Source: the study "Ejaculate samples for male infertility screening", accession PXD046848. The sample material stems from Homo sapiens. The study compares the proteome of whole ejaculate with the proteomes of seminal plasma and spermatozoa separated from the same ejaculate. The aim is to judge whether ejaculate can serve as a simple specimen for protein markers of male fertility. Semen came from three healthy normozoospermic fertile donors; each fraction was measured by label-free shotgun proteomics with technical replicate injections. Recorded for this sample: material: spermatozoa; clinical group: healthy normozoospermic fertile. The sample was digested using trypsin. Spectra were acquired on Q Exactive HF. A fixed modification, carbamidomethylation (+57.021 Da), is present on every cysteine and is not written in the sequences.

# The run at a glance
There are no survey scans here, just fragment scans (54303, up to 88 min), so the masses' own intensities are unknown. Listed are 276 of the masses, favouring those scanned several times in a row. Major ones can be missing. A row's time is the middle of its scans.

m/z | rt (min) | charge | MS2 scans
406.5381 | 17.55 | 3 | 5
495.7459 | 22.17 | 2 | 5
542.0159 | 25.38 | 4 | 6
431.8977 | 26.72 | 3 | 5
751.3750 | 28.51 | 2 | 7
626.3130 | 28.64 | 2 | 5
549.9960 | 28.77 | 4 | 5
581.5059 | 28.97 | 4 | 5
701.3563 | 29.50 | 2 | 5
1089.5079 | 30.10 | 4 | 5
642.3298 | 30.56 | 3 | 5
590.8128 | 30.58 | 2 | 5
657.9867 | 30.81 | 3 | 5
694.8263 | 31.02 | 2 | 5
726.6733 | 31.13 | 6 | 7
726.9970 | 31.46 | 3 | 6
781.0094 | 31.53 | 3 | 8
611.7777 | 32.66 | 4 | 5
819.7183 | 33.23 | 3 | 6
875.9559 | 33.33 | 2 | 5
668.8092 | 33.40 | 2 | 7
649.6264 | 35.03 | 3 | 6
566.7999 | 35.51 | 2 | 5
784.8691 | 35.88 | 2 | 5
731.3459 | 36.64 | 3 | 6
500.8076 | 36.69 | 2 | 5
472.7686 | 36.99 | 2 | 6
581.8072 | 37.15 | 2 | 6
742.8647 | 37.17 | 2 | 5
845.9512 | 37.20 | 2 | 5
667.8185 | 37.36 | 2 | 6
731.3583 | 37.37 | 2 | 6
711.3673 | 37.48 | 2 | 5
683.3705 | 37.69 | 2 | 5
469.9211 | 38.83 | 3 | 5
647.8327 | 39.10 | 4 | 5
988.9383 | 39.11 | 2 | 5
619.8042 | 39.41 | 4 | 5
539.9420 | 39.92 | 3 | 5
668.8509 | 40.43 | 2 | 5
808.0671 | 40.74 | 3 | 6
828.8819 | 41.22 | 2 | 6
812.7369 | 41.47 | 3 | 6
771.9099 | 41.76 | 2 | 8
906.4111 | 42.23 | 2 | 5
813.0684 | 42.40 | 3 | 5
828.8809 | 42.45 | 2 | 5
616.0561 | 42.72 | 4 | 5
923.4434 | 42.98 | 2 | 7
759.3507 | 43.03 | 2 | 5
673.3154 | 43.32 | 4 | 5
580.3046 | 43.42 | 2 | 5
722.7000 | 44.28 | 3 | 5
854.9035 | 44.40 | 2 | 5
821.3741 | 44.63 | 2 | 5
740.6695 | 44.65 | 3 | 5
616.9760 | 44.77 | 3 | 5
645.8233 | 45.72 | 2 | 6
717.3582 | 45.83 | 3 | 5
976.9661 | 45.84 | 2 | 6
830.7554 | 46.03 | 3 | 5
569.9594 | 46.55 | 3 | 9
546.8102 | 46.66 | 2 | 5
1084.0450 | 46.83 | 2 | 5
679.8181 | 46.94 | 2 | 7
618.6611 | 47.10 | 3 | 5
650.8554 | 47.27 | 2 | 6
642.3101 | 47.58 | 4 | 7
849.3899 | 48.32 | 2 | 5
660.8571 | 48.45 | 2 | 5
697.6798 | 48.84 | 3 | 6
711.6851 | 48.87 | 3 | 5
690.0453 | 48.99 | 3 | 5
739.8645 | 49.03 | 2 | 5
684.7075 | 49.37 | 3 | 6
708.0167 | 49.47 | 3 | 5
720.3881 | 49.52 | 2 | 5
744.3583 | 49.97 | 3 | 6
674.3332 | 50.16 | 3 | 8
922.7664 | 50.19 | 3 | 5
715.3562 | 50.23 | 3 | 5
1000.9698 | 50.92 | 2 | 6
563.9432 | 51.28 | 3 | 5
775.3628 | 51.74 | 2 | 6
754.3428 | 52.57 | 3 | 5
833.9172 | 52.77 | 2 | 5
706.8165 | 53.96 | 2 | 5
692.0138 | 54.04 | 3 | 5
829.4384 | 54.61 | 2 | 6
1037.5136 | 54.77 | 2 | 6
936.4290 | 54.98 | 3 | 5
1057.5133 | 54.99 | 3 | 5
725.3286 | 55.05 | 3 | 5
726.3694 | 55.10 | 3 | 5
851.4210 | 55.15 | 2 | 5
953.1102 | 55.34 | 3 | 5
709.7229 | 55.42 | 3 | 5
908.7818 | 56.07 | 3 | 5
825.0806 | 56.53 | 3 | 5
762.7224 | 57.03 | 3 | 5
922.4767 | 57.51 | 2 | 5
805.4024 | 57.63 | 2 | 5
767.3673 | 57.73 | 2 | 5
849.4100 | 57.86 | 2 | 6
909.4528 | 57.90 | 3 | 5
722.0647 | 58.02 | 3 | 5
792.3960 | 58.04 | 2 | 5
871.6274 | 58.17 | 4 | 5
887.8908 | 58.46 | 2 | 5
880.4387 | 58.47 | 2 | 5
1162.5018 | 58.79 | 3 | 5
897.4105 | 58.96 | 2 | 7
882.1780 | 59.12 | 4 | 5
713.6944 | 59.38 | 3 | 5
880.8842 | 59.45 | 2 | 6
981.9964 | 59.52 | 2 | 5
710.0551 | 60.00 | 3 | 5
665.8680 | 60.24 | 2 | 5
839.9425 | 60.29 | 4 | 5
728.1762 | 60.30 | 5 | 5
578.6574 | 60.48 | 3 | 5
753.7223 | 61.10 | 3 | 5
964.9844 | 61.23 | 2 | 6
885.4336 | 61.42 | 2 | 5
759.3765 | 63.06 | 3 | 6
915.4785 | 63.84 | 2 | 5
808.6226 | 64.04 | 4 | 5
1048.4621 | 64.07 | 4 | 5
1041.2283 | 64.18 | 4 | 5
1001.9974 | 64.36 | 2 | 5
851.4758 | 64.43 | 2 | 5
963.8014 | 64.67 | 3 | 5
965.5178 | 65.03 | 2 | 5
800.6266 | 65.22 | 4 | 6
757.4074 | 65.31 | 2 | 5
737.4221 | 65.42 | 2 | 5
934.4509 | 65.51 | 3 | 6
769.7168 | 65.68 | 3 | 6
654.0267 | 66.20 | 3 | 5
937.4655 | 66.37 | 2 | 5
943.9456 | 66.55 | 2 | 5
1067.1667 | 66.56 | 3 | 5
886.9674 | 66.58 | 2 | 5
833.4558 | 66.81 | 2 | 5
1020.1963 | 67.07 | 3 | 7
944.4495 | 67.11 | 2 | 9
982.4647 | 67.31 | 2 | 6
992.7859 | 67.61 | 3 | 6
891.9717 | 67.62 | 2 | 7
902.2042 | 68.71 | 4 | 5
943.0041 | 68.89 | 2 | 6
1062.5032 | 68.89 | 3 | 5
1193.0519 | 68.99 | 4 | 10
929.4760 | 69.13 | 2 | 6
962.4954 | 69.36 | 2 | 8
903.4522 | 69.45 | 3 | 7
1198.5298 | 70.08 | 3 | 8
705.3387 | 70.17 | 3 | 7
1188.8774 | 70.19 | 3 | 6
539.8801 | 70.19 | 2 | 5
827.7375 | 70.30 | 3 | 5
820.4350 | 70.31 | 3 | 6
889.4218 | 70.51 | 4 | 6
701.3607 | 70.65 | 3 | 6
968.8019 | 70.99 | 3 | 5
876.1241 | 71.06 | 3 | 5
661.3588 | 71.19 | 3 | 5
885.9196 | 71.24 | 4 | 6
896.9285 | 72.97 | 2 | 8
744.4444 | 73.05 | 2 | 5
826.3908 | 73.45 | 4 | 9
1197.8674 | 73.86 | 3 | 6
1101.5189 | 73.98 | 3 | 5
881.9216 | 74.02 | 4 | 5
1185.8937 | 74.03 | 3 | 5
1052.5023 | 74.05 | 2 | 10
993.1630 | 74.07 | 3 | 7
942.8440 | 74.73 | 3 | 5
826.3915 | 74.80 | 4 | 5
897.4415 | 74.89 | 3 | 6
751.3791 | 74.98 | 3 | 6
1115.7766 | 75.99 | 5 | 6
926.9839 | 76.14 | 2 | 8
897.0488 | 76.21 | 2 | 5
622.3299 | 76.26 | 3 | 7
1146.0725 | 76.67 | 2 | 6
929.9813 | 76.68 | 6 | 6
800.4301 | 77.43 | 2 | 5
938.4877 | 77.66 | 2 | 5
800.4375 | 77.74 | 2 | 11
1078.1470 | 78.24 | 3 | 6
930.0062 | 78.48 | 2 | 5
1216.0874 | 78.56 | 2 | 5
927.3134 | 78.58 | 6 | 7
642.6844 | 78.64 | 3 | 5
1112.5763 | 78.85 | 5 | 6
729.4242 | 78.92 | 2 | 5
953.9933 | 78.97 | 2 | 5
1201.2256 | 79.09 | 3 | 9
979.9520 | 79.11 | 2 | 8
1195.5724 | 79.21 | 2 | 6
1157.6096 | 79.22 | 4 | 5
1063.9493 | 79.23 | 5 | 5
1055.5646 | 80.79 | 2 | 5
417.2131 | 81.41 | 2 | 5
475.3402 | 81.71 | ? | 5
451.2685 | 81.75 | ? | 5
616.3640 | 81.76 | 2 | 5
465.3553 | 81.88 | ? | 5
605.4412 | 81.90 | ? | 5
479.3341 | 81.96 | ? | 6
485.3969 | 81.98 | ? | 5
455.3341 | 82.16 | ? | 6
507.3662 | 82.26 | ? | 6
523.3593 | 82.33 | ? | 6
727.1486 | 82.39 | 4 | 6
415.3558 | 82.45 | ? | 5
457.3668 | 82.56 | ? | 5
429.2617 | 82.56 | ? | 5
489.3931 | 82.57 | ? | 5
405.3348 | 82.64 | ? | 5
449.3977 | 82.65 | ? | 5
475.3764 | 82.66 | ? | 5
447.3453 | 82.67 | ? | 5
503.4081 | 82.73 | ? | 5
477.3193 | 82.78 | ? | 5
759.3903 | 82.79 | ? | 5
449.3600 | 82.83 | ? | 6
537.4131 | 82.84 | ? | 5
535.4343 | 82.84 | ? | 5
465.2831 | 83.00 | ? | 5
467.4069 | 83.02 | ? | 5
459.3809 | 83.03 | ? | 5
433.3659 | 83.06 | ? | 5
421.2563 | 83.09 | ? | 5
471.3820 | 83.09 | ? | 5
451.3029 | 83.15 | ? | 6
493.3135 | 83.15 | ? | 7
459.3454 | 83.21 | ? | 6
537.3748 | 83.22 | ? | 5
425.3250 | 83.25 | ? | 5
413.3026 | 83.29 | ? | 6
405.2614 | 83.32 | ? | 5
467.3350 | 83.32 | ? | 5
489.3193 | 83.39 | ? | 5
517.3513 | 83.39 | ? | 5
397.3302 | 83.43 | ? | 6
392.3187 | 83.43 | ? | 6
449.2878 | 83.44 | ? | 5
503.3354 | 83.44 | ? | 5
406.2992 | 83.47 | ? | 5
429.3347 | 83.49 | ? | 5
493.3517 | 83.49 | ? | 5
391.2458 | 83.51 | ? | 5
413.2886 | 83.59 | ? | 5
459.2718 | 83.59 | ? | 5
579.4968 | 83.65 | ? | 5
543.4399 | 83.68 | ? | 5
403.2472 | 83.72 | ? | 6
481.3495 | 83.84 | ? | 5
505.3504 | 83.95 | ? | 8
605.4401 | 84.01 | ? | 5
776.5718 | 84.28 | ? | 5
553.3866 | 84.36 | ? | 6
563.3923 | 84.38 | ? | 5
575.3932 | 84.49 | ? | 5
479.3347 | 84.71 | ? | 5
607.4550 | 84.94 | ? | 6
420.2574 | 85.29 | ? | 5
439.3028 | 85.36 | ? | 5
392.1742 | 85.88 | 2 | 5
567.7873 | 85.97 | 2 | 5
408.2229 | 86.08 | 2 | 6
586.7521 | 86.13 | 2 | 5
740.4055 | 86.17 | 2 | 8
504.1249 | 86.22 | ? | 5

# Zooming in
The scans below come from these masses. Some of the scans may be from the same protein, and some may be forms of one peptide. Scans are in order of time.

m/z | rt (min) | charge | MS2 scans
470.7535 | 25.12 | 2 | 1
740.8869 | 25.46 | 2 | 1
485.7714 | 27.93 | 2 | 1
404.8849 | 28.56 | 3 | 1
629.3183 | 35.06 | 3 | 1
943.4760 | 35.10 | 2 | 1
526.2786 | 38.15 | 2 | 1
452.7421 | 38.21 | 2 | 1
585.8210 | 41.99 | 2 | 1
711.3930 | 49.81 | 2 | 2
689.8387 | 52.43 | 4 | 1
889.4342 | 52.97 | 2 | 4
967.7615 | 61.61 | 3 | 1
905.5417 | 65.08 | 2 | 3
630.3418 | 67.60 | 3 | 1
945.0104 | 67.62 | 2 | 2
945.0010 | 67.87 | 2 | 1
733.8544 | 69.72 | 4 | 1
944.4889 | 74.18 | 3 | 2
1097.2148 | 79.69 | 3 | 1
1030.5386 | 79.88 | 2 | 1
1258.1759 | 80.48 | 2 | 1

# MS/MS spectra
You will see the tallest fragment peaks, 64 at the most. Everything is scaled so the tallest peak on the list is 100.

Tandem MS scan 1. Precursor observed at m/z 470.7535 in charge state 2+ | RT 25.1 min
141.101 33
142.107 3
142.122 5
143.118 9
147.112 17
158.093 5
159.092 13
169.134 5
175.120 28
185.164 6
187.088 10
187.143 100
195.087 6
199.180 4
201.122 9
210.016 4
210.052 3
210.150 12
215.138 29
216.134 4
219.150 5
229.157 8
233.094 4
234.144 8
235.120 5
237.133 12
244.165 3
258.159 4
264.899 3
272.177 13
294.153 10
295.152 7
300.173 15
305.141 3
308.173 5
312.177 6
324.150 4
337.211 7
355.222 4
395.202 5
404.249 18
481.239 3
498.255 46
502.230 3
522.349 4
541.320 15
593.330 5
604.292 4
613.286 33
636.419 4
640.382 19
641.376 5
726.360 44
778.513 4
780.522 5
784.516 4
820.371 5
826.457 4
Possible peptides:
#1 TLIDWHR, confident, 99%
Ion assignments: 158.093 (y1-NH3), 159.092 (Imm-W), 175.120 (y1), 187.143 (a2), 215.138 (b2), 295.152 (y2-NH3), 312.177 (y2), 481.239 (y3-NH3), 498.255 (y3), 613.286 (y4), 726.360 (y5)

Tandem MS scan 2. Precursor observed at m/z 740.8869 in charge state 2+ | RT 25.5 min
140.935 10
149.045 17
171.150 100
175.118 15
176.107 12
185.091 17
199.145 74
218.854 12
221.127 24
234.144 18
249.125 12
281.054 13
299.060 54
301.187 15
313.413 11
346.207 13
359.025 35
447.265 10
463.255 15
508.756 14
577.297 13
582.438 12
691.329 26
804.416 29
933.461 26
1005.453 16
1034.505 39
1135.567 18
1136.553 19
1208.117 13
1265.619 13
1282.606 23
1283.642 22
Possible peptides:
#1 VVFTTEINNQTSK, confident, 99%
Ion assignments: 171.150 (a2), 199.145 (b2), 221.127 (internal FT-CO), 234.144 (y2), 249.125 (internal FT), 346.207 (b3), 447.265 (b4), 463.255 (y4), 508.756 (y9-H2O++), 577.297 (y5), 691.329 (y6), 804.416 (y7), 933.461 (y8), 1034.505 (y9), 1135.567 (y10), 1265.619 (y11-NH3), 1282.606 (y11)

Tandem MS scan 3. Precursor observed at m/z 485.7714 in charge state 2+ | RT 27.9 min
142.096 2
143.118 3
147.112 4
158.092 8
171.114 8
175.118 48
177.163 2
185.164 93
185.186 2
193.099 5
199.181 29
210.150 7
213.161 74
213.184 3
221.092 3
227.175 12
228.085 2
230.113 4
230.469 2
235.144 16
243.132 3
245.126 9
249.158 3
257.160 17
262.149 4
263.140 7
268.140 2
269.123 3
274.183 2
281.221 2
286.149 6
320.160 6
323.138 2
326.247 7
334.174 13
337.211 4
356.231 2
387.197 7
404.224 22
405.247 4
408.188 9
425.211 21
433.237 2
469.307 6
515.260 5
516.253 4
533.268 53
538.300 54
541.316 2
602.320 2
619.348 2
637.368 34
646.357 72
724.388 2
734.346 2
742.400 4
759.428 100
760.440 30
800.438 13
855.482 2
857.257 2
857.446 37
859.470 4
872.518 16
Possible peptides:
#1 LGYVIYSR, confident, 99%
Ion assignments: 143.118 (a2), 158.092 (y1-NH3), 171.114 (b2), 175.118 (y1), 245.126 (y2-NH3), 262.149 (y2), 320.160 (internal GYV), 334.174 (b3), 405.247 (a4), 408.188 (y3-NH3), 425.211 (y3), 433.237 (b4), 538.300 (y4), 619.348 (y5-H2O), 637.368 (y5), 800.438 (y6), 857.446 (y7)
Further peaks fit a co-eluting peptide: VLLIETQR, 2+, precursor 486.30. Ions: 404.224 (y3), 533.268 (y4), 759.428 (y6), 872.518 (y7)

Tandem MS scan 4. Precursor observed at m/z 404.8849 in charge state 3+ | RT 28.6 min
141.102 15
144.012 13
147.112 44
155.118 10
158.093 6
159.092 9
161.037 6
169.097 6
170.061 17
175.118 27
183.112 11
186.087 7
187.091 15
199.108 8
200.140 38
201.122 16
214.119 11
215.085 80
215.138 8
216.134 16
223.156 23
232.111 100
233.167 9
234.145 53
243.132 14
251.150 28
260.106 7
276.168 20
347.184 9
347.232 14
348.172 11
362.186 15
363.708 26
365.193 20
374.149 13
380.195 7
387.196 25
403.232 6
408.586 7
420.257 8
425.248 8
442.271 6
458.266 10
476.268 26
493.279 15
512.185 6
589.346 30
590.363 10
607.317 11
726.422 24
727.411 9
Possible peptides:
#1 CVNLHIEISK, confident, 99%
Ion assignments: 147.112 (y1), 216.134 (y2-H2O), 232.111 (a2), 234.145 (y2), 260.106 (b2), 347.232 (y3), 363.708 (y6++), 365.193 (internal NLH), 374.149 (b3), 380.195 (internal HIE), 420.257 (y7++), 458.266 (y4-H2O), 476.268 (y4), 493.279 (internal LHIE), 589.346 (y5), 726.422 (y6)

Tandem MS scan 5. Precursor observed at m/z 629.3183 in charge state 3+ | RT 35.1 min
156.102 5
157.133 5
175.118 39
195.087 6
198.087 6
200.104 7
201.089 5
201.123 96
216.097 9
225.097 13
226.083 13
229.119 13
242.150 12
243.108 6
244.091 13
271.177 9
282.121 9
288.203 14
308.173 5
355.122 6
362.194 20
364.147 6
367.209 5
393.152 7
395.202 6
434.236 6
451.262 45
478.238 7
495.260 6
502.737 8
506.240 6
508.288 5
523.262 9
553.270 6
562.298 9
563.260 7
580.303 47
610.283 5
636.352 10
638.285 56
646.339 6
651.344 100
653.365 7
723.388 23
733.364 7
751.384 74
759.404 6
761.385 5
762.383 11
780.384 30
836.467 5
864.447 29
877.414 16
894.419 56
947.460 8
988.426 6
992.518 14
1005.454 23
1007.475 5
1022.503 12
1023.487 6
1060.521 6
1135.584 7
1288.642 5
Possible peptides:
#1 DIQSHGIIQNEAEYLR, confident, 99%
Ion assignments: 175.118 (y1), 195.087 (internal HG), 198.087 (internal QS-H2O), 201.123 (a2), 216.097 (internal QS), 225.097 (internal SH), 226.083 (internal NE-H2O), 229.119 (b2), 242.150 (internal IQ), 243.108 (internal QN), 244.091 (internal NE), 271.177 (y2-NH3), 282.121 (internal SHG), 288.203 (y2), 308.173 (internal HGI), 364.147 (internal AEY), 395.202 (internal SHGI), 434.236 (y3-NH3), 451.262 (y3), 502.737 (y8-H2O++), 562.298 (y4-H2O), 563.260 (b5-H2O), 580.303 (y4), 638.285 (b6), 651.344 (y5), 733.364 (b7-H2O), 751.384 (b7), 762.383 (y6-H2O), 780.384 (y6), 864.447 (b8), 877.414 (y7-NH3), 894.419 (y7), 992.518 (b9), 1005.454 (y8-NH3), 1022.503 (y8), 1135.584 (y9), 1288.642 (b12-H2O)

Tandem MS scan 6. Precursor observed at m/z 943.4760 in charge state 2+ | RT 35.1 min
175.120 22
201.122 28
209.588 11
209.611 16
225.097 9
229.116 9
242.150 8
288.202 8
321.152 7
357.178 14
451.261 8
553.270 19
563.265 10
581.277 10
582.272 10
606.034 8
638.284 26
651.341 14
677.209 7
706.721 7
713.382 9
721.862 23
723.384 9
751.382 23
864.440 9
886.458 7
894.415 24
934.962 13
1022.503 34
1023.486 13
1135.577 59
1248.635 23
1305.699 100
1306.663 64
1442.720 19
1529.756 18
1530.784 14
Same neutral mass as scan 5, in a different charge state and at about the same time. Shared peaks include that scan's b8, y1, y2, y3, y5, y7, y8 and y9.
Possible peptides:
#1 DIQSHGIIQNEAEYLR, confident, 99%
Ion assignments: 175.120 (y1), 201.122 (a2), 225.097 (internal SH), 229.116 (b2), 242.150 (internal IQ), 288.202 (y2), 357.178 (b3), 451.261 (y3), 553.270 (a5), 563.265 (b5-H2O), 581.277 (b5), 638.284 (b6), 651.341 (y5), 721.862 (y12++), 751.382 (b7), 864.440 (b8), 894.415 (y7), 934.962 (p-NH3++), 1022.503 (y8), 1135.577 (y9), 1248.635 (y10), 1305.699 (y11), 1306.663 (b12), 1442.720 (y12), 1529.756 (y13)

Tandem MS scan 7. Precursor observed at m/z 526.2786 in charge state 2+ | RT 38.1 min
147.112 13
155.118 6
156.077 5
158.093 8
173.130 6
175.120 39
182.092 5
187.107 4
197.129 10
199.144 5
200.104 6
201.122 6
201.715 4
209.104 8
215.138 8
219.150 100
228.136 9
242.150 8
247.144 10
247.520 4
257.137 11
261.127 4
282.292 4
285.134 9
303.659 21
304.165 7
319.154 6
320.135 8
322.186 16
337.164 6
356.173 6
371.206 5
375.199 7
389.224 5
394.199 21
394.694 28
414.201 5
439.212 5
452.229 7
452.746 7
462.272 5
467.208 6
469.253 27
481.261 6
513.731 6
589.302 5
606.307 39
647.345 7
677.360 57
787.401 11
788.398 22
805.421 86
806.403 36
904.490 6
Possible peptides:
#1 FVQAHFFR, confident, 99%
Ion assignments: 158.093 (y1-NH3), 175.120 (y1), 200.104 (internal QA), 209.104 (internal AH), 219.150 (a2), 228.136 (internal VQ), 247.144 (b2), 257.137 (internal HF-CO), 285.134 (internal HF), 303.659 (y4++), 322.186 (y2), 337.164 (internal QAH), 356.173 (internal AHF), 375.199 (b3), 394.694 (y6-NH3++), 452.229 (y3-NH3), 452.746 (y7++), 469.253 (y3), 606.307 (y4), 677.360 (y5), 788.398 (y6-NH3), 805.421 (y6), 904.490 (y7)

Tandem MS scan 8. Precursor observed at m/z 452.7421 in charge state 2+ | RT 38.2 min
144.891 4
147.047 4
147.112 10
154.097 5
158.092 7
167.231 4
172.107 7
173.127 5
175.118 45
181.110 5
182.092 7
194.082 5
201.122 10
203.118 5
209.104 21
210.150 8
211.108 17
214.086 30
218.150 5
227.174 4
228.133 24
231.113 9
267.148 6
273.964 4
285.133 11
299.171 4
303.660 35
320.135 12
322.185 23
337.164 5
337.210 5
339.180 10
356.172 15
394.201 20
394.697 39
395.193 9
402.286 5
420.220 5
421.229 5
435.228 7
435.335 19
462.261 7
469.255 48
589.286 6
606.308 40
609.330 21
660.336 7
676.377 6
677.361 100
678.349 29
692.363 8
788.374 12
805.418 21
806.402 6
Relative to scan 7, this peptide measures about 147.07 Da lighter. The peaks in common include scan 7's y1, y2, y3, y4, y4++, y5 and y6. Shifted by that mass: scan 7's b3 to 228.133 (b2 here).
Possible peptides:
#1 VQAHFFR, confident, 99%
Ion assignments: 158.092 (y1-NH3), 175.118 (y1), 181.110 (internal AH-CO), 209.104 (internal AH), 211.108 (b2-NH3), 228.133 (b2), 285.133 (internal HF), 299.171 (b3), 303.660 (y4++), 322.185 (y2), 337.164 (internal QAH), 339.180 (y5++), 356.172 (internal AHF), 394.697 (y6-NH3++), 469.255 (y3), 589.286 (y4-NH3), 606.308 (y4), 677.361 (y5), 788.374 (y6-NH3), 805.418 (y6)

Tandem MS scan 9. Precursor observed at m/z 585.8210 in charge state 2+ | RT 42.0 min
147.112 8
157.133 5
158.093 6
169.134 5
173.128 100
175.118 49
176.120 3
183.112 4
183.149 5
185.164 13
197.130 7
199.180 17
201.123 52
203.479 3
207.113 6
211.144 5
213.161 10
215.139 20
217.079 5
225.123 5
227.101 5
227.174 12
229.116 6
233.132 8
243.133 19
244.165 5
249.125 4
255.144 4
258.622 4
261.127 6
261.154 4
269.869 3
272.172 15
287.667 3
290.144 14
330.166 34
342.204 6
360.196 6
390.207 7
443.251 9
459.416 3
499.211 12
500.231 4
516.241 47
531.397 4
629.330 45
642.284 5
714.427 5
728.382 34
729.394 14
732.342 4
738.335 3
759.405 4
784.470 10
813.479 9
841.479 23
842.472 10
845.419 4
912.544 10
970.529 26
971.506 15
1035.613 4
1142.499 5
Possible peptides:
#1 SIELVLPEDR, confident, 99%
Ion assignments: 158.093 (y1-NH3), 173.128 (a2), 175.118 (y1), 176.120 (y1 isotope), 183.112 (b2-H2O), 183.149 (internal LP-CO), 185.164 (internal LV-CO), 201.123 (b2), 211.144 (internal LP), 213.161 (internal LV), 215.139 (internal IE-CO), 225.123 (internal IE-H2O), 227.101 (internal PE), 243.133 (internal IE), 290.144 (y2), 330.166 (b3), 342.204 (internal ELV), 443.251 (b4), 499.211 (y4-NH3), 516.241 (y4), 629.330 (y5), 728.382 (y6), 841.479 (y7), 970.529 (y8)

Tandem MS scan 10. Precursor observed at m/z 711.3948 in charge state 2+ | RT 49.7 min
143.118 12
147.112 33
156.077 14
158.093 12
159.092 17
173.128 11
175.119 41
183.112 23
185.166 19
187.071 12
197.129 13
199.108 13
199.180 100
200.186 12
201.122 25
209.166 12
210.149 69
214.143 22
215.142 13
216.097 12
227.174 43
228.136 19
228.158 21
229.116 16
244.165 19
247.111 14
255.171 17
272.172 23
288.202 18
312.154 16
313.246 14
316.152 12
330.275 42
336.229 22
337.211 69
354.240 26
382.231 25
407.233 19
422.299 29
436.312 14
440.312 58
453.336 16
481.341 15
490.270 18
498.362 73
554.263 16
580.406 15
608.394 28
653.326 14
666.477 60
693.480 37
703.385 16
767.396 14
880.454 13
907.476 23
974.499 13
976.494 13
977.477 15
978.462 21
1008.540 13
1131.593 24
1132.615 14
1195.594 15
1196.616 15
Possible peptides:
#1 ILSDLNLVM(+15.99)YPK, probable, 90%
Ion assignments: 147.112 (y1), 199.180 (a2), 200.186 (a2 isotope), 209.166 (b2-H2O), 227.174 (b2), 244.165 (y2), 407.233 (y3), 554.263 (y4), 653.326 (y5), 880.454 (y7), 1131.593 (y10-CH4SO), 1195.594 (y10)

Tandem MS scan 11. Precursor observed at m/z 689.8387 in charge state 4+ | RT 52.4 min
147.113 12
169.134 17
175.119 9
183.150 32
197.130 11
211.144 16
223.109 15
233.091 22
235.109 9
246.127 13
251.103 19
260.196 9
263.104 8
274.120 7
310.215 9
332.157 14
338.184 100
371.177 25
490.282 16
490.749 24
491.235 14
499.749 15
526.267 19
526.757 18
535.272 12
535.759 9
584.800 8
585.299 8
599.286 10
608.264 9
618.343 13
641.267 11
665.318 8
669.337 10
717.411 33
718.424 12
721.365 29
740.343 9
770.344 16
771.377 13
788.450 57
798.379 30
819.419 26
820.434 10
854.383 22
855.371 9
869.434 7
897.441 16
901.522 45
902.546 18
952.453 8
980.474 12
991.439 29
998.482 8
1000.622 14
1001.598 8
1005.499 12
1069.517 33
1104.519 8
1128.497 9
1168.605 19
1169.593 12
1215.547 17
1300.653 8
Possible peptides:
#1 YSVPLCIDGNPVLLSHHNVMGDYR, probable, 90%
Ion assignments: 175.119 (y1), 223.109 (a2), 233.091 (b2-H2O), 251.103 (b2), 310.215 (internal VPL), 332.157 (b3-H2O), 338.184 (y2), 371.177 (internal PLC), 599.286 (internal PLCID), 608.264 (y10++), 641.267 (y5), 721.365 (y12++), 740.343 (y6), 819.419 (y14++), 854.383 (y7), 991.439 (y8), 1128.497 (y9), 1215.547 (y10)

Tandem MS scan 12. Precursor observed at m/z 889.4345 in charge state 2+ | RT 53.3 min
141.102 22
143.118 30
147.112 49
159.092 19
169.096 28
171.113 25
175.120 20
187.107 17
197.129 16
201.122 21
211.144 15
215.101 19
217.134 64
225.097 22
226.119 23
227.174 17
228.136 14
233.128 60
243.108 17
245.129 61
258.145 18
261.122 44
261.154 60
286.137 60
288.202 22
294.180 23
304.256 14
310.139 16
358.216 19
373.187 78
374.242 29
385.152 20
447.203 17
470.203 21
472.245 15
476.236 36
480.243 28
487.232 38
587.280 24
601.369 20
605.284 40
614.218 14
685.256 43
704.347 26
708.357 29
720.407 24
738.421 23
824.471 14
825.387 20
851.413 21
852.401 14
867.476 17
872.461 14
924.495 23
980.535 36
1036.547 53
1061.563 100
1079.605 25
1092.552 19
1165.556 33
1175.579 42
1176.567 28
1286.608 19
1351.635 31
Possible peptides:
#1 ETPFQNPLFVEAEEK, confident, 99%
Ion assignments: 147.112 (y1), 258.145 (y2-H2O), 310.139 (b3-H2O), 476.236 (y4), 605.284 (y5), 704.347 (y6), 851.413 (y7), 1061.563 (y9), 1175.579 (y10), 1286.608 (y11-NH3)

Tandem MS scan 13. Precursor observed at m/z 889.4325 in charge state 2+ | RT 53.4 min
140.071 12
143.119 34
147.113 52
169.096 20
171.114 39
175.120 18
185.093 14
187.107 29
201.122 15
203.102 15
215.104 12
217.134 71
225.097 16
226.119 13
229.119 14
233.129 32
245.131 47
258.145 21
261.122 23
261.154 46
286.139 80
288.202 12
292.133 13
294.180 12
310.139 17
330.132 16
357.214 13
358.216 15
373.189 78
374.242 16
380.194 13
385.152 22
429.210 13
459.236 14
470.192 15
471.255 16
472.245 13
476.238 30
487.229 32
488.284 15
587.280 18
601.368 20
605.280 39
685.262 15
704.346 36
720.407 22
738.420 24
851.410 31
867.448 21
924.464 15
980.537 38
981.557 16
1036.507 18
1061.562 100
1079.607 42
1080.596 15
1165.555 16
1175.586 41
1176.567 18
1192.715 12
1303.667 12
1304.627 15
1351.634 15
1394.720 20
The same precursor as scan 12 and at about the same time. Shared peaks include scan 12's y1, y4, y5, y6, y7, y9 and y10.
Possible peptides:
#1 ETPFQNPLFVEAEEK, confident, 99%
Ion assignments: 147.113 (y1), 203.102 (a2), 258.145 (y2-H2O), 310.139 (b3-H2O), 330.132 (internal EAE), 358.216 (internal PLF), 373.189 (internal PFQ), 476.238 (y4), 487.229 (internal PFQN), 605.280 (y5), 704.346 (y6), 851.410 (y7), 1061.562 (y9), 1175.586 (y10), 1303.667 (y11)
Further peaks fit a co-eluting peptide: GLDVDSLVIEHIQVNK, 2+, precursor 889.99. Ions: 171.114 (b2), 261.154 (y2), 286.139 (b3), 488.284 (y4), 601.368 (y5), 1192.715 (y10)

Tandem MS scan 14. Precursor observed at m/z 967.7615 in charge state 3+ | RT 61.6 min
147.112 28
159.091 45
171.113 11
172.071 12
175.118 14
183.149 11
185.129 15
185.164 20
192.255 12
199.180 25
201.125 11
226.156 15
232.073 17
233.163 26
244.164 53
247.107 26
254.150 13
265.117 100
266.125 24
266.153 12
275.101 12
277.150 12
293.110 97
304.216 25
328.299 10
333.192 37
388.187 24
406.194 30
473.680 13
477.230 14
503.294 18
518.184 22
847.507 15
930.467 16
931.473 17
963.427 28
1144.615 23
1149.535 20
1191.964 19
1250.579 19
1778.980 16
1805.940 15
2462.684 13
Possible peptides:
#1 EYLIACIEDHNYETGECWNGLWK as its M+1 isotope, likely, 80%
Ion assignments: 147.112 (y1), 159.091 (Imm-W), 171.113 (internal GL), 172.071 (internal NG), 185.129 (internal IA), 232.073 (internal AC), 265.117 (a2), 275.101 (b2-H2O), 293.110 (b2), 333.192 (y2), 388.187 (b3-H2O), 406.194 (b3), 503.294 (y4), 1149.535 (y9), 1250.579 (y10)

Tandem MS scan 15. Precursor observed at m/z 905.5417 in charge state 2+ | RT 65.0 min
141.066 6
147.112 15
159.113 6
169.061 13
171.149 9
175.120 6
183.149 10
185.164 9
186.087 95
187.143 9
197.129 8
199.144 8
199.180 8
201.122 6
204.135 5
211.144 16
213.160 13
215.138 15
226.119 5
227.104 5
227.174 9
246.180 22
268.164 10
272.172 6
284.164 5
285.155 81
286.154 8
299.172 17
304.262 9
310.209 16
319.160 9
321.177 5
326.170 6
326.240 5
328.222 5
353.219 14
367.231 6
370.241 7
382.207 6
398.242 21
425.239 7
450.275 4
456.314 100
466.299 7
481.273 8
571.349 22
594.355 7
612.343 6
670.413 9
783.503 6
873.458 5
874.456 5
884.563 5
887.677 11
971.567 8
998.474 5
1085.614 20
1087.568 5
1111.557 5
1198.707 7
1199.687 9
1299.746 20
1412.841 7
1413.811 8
Possible peptides:
#1 GQVILTLNSTLVDPIVK, confident, 99%
Ion assignments: 147.112 (y1), 169.061 (b2-NH3), 183.149 (internal PI-CO), 185.164 (internal VI-CO), 186.087 (b2), 187.143 (internal LT-CO), 197.129 (internal LT-H2O), 199.180 (internal IL-CO), 211.144 (internal PI), 213.160 (internal VI), 215.138 (internal LT), 227.174 (internal IL), 246.180 (y2), 285.155 (b3), 310.209 (internal PIV), 326.170 (internal DPI), 328.222 (internal ILT), 398.242 (b4), 425.239 (internal LVDP), 456.314 (y4), 571.349 (y5), 594.355 (b6-H2O), 670.413 (y6), 783.503 (y7), 884.563 (y8), 971.567 (y9), 1085.614 (y10), 1198.707 (y11), 1299.746 (y12), 1412.841 (y13)

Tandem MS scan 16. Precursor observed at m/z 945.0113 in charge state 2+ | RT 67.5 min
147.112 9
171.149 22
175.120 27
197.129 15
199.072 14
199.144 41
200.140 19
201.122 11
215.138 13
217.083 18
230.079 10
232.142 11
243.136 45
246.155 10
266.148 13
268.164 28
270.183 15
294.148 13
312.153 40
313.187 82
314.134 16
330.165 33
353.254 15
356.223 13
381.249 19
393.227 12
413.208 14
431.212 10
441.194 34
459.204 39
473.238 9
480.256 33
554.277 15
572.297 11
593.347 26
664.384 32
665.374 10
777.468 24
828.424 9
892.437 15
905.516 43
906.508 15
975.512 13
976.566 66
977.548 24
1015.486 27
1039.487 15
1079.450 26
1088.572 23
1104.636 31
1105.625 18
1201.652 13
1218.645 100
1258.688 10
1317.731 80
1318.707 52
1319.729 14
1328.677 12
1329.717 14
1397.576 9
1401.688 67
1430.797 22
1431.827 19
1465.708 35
Possible peptides:
#1 ESLEIVNQAQLALSFAR, confident, 99%
Ion assignments: 175.120 (y1), 199.072 (b2-H2O), 201.122 (internal SL), 215.138 (internal LE-CO), 217.083 (b2), 243.136 (internal LE), 246.155 (y2), 312.153 (b3-H2O), 313.187 (internal AQL), 330.165 (b3), 393.227 (y3), 431.212 (a4), 441.194 (b4-H2O), 459.204 (b4), 480.256 (y4), 554.277 (b5-H2O), 572.297 (b5), 593.347 (y5), 664.384 (y6), 777.468 (y7), 905.516 (y8), 976.566 (y9), 1104.636 (y10), 1201.652 (y11-NH3), 1218.645 (y11), 1317.731 (y12), 1430.797 (y13)

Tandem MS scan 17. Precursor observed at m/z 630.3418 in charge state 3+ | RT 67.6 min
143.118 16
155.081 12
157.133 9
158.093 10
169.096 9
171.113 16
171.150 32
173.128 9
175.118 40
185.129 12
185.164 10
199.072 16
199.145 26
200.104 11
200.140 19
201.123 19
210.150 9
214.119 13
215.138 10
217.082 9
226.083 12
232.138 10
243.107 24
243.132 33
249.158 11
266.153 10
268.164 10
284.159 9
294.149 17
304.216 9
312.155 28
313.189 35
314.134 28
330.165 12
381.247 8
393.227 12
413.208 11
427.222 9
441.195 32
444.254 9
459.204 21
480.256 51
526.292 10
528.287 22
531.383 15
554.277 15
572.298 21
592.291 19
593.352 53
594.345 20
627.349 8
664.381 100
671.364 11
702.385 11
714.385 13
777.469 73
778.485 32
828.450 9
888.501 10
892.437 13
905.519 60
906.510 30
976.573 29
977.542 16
Same neutral mass as scan 16, at another charge and at about the same time. Shared peaks include that scan's y1, y3, y4, y5, y6, y7, y8 and y9.
Possible peptides:
#1 ESLEIVNQAQLALSFAR, confident, 99%
Ion assignments: 157.133 (internal LA-CO), 158.093 (y1-NH3), 173.128 (internal SL-CO), 175.118 (y1), 185.129 (internal LA), 199.072 (b2-H2O), 200.104 (internal QA), 201.123 (internal SL), 214.119 (internal VN), 217.082 (b2), 243.107 (internal NQ), 312.155 (b3-H2O), 313.189 (internal AQL), 330.165 (b3), 393.227 (y3), 441.195 (b4-H2O), 444.254 (y8-H2O++), 459.204 (b4), 480.256 (y4), 554.277 (b5-H2O), 572.298 (b5), 593.352 (y5), 664.381 (y6), 671.364 (b6), 777.469 (y7), 828.450 (y15-NH3++), 888.501 (y8-NH3), 905.519 (y8), 976.573 (y9)

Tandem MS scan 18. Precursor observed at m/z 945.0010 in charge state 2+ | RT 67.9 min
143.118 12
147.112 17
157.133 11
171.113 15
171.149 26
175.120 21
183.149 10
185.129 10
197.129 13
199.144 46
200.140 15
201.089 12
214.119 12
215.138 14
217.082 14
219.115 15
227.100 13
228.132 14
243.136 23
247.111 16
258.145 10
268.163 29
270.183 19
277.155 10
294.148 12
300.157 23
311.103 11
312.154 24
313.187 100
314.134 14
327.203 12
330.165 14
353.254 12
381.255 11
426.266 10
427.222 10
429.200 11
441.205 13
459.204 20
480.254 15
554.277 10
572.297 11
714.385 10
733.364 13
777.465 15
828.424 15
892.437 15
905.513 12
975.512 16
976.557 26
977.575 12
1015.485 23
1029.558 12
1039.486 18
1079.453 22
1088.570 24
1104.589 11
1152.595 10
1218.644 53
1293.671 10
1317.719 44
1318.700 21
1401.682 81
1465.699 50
Same neutral mass as scan 17, in a different charge state and at about the same time. The peaks in common include that scan's b3, b4, b5, y1, y4, y7, y8 and y9.
Possible peptides:
#1 ESLEIVNQAQLALSFAR, probable, 90%
Ion assignments: 175.120 (y1), 217.082 (b2), 312.154 (b3-H2O), 313.187 (internal AQL), 327.203 (internal IVN), 330.165 (b3), 426.266 (internal QLAL), 441.205 (b4-H2O), 459.204 (b4), 480.254 (y4), 554.277 (b5-H2O), 572.297 (b5), 777.465 (y7), 905.513 (y8), 976.557 (y9), 1218.644 (y11), 1317.719 (y12)

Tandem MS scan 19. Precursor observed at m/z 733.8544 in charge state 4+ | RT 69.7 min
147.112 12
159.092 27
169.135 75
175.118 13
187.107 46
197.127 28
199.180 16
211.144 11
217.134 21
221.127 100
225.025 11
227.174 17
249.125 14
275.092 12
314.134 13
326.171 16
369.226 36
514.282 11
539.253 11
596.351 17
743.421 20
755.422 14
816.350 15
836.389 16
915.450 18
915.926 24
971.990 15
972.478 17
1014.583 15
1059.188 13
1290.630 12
Possible peptides:
#1 TFPVEDNWLSAGSHTFDFHFNLPPR as its M+1 isotope, probable, 85%
Ion assignments: 159.092 (Imm-W), 175.118 (y1), 211.144 (internal LP), 221.127 (a2), 249.125 (b2), 326.171 (internal PVE), 369.226 (y3), 514.282 (y8++), 596.351 (y5), 743.421 (y6), 836.389 (y14++), 915.450 (y16++), 971.990 (y17++)

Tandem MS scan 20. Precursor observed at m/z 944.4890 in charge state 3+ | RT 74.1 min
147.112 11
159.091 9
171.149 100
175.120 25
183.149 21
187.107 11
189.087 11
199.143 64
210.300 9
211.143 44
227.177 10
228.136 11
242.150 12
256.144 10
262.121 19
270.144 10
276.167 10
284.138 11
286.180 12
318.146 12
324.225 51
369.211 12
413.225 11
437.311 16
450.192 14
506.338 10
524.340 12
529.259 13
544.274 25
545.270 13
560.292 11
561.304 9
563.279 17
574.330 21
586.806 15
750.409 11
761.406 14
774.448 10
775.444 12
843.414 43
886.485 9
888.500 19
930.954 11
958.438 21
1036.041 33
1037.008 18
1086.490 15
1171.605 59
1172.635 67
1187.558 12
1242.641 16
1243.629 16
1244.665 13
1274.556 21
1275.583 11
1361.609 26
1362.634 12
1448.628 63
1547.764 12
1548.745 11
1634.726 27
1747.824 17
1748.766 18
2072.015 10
Possible peptides:
#1 VVSTFNLPLLLSVSSSTQDGEIMHTR, confident, 99%
Ion assignments: 171.149 (a2), 175.120 (y1), 183.149 (internal LP-CO), 187.107 (internal VS), 189.087 (internal ST), 199.143 (b2), 211.143 (internal LP), 228.136 (internal NL), 276.167 (y2), 286.180 (b3), 324.225 (internal LPL), 369.211 (b4-H2O), 413.225 (y3), 437.311 (internal LPLL), 524.340 (internal PLLLS), 544.274 (y4), 761.406 (b7), 843.414 (y7), 930.954 (y17++), 958.438 (y8), 1036.041 (y19++), 1086.490 (y9), 1187.558 (y10), 1274.556 (y11), 1361.609 (y12), 1448.628 (y13), 1634.726 (y15), 1747.824 (y16)

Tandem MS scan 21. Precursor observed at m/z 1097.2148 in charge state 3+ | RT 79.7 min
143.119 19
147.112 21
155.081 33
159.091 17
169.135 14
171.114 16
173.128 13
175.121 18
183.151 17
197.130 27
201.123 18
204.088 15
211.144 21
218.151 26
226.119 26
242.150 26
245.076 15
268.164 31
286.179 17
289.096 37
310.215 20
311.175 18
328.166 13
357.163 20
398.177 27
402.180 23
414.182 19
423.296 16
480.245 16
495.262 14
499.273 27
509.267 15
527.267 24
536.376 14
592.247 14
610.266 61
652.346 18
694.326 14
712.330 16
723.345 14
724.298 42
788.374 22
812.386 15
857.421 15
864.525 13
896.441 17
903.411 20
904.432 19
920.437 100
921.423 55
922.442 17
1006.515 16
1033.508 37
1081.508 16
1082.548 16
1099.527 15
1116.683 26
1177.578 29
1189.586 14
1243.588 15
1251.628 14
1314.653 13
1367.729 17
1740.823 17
Possible peptides:
#1 VPIIITSASVDSAICQLSEDGVLPVNPDHQN as its M+1 isotope, possible, 60%
#2 VPIIITSASVDSAICQ(+0.98)LSEDGVLPVNPDHQN, unlikely, 30%
Deamidation and a 13C precursor both add about 1 Da.
Ion assignments (top candidate): 169.135 (a2), 197.130 (b2), 310.215 (b3), 398.177 (y3), 402.180 (internal ICQ), 423.296 (b4), 536.376 (b5), 592.247 (y5-H2O), 610.266 (y5), 724.298 (y6), 864.525 (b9-H2O), 903.411 (y8-NH3), 920.437 (y8), 1033.508 (y9), 1189.586 (y11)

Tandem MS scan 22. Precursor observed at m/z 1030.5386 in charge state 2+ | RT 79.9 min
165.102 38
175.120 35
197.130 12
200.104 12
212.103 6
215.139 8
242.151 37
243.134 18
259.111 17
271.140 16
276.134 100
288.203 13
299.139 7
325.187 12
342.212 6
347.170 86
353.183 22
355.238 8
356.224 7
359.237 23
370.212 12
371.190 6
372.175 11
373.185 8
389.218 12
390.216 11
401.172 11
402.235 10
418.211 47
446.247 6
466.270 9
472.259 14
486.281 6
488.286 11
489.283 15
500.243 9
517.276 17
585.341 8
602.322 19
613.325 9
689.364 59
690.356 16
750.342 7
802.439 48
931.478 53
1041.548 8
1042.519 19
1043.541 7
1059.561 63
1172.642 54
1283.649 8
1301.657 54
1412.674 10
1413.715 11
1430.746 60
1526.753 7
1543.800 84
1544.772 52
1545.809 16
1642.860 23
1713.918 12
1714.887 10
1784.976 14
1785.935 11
Possible peptides:
#1 FQAAVLEELQELSNEALR, confident, 99%
Ion assignments: 175.120 (y1), 200.104 (internal QA), 215.139 (internal LE-CO), 242.151 (internal LQ), 243.134 (internal LE), 259.111 (b2-NH3), 271.140 (internal QAA), 276.134 (b2), 288.203 (y2), 342.212 (y3-NH3), 347.170 (b3), 353.183 (internal ELQ-H2O), 359.237 (y3), 371.190 (internal ELQ), 372.175 (internal LEE), 390.216 (a4), 418.211 (b4), 488.286 (y4), 489.283 (a5), 500.243 (b5-NH3), 517.276 (b5), 602.322 (y5), 613.325 (b6-NH3), 689.364 (y6), 802.439 (y7), 931.478 (y8), 1041.548 (y9-H2O), 1042.519 (y9-NH3), 1059.561 (y9), 1172.642 (y10), 1283.649 (y11-H2O), 1301.657 (y11), 1412.674 (y12-H2O), 1526.753 (y13-NH3), 1543.800 (y13), 1642.860 (y14), 1713.918 (y15)

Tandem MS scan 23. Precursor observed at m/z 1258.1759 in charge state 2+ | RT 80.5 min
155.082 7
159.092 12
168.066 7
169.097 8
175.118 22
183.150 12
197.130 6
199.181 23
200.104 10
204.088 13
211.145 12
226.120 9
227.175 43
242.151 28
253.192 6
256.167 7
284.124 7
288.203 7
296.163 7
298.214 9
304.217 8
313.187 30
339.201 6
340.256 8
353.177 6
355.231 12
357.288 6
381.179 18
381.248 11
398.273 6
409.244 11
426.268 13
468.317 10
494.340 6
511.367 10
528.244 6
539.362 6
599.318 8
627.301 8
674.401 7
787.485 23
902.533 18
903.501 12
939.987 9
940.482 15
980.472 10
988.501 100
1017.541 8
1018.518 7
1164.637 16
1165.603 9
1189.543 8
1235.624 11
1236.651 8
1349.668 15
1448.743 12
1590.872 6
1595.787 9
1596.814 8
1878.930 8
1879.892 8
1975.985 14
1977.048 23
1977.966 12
Possible peptides:
#1 LLLQAPPGEFVNAFDDLCLLIR as its M+1 isotope, confident, 99%
Ion assignments: 155.082 (internal PG), 169.097 (internal AP), 175.118 (y1), 199.181 (a2), 200.104 (internal QA), 227.175 (b2), 242.151 (internal LQ), 284.124 (internal PGE), 288.203 (y2), 313.187 (internal LQA), 340.256 (b3), 355.231 (internal LLQ), 381.179 (internal PPGE), 426.268 (internal LLQA), 468.317 (b4), 528.244 (internal PPGEF), 539.362 (b5), 674.401 (y5), 787.485 (y6), 939.987 (y16++), 940.482 (y16++ isotope), 988.501 (y17++), 1017.541 (y8), 1235.624 (y10), 1349.668 (y11), 1448.743 (y12), 1595.787 (b15-NH3), 1878.930 (y16), 1975.985 (y17)

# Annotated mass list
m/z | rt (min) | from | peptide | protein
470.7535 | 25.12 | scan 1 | TLIDWHR | CAPZA3
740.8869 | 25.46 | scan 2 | VVFTTEINNQTSK | ARRDC5
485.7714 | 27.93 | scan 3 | LGYVIYSR | CAPZA3
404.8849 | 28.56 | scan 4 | CVNLHIEISK | CAPZA3
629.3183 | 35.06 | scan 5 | DIQSHGIIQNEAEYLR | CAPZA3
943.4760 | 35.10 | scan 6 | DIQSHGIIQNEAEYLR | CAPZA3
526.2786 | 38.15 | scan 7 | FVQAHFFR | CAPZA3
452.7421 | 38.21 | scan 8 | VQAHFFR | CAPZA3
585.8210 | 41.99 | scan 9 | SIELVLPEDR | ARRDC5
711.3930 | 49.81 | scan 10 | ILSDLNLVM(+15.99)YPK | CAPZA3
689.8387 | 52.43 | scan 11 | YSVPLCIDGNPVLLSHHNVMGDYR | CAPZA3
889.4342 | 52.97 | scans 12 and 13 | ETPFQNPLFVEAEEK | ARRDC5
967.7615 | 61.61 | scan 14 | EYLIACIEDHNYETGECWNGLWK as its M+1 isotope (uncertain) | CAPZA3, if the peptide is right
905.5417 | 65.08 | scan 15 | GQVILTLNSTLVDPIVK | ARRDC5
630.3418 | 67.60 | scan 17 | ESLEIVNQAQLALSFAR | CAPZA3
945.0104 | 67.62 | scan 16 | ESLEIVNQAQLALSFAR | CAPZA3
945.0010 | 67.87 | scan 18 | ESLEIVNQAQLALSFAR | CAPZA3
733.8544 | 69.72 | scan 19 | TFPVEDNWLSAGSHTFDFHFNLPPR as its M+1 isotope | ARRDC5
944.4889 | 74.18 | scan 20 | VVSTFNLPLLLSVSSSTQDGEIMHTR | ARRDC5
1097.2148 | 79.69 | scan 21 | VPIIITSASVDSAICQLSEDGVLPVNPDHQN as its M+1 isotope (uncertain) | ARRDC5
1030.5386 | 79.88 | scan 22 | FQAAVLEELQELSNEALR | CAPZA3
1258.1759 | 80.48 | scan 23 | LLLQAPPGEFVNAFDDLCLLIR as its M+1 isotope | CAPZA3

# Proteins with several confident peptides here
- Scans 1, 3, 4, 5, 6, 7, 8, 10, 11, 16, 17, 18, 22 and 23: 11 peptides of F-actin-capping protein subunit alpha-3 (CAPZA3, Q96KX2). These scans cover residues 18-39, 59-82, 103-118, 190-207, 211-227, 236-253 and 265-291 of its 299 residues. Scan 14 may belong here too.
- Scans 2, 9, 12, 13, 15, 19, 20 and 21: 7 peptides of Arrestin domain-containing protein 5 (ARRDC5, A6NEK1). These scans cover residues 20-29, 39-55, 94-118, 163-177, 205-217, 267-292 and 312-342 of its 342 residues.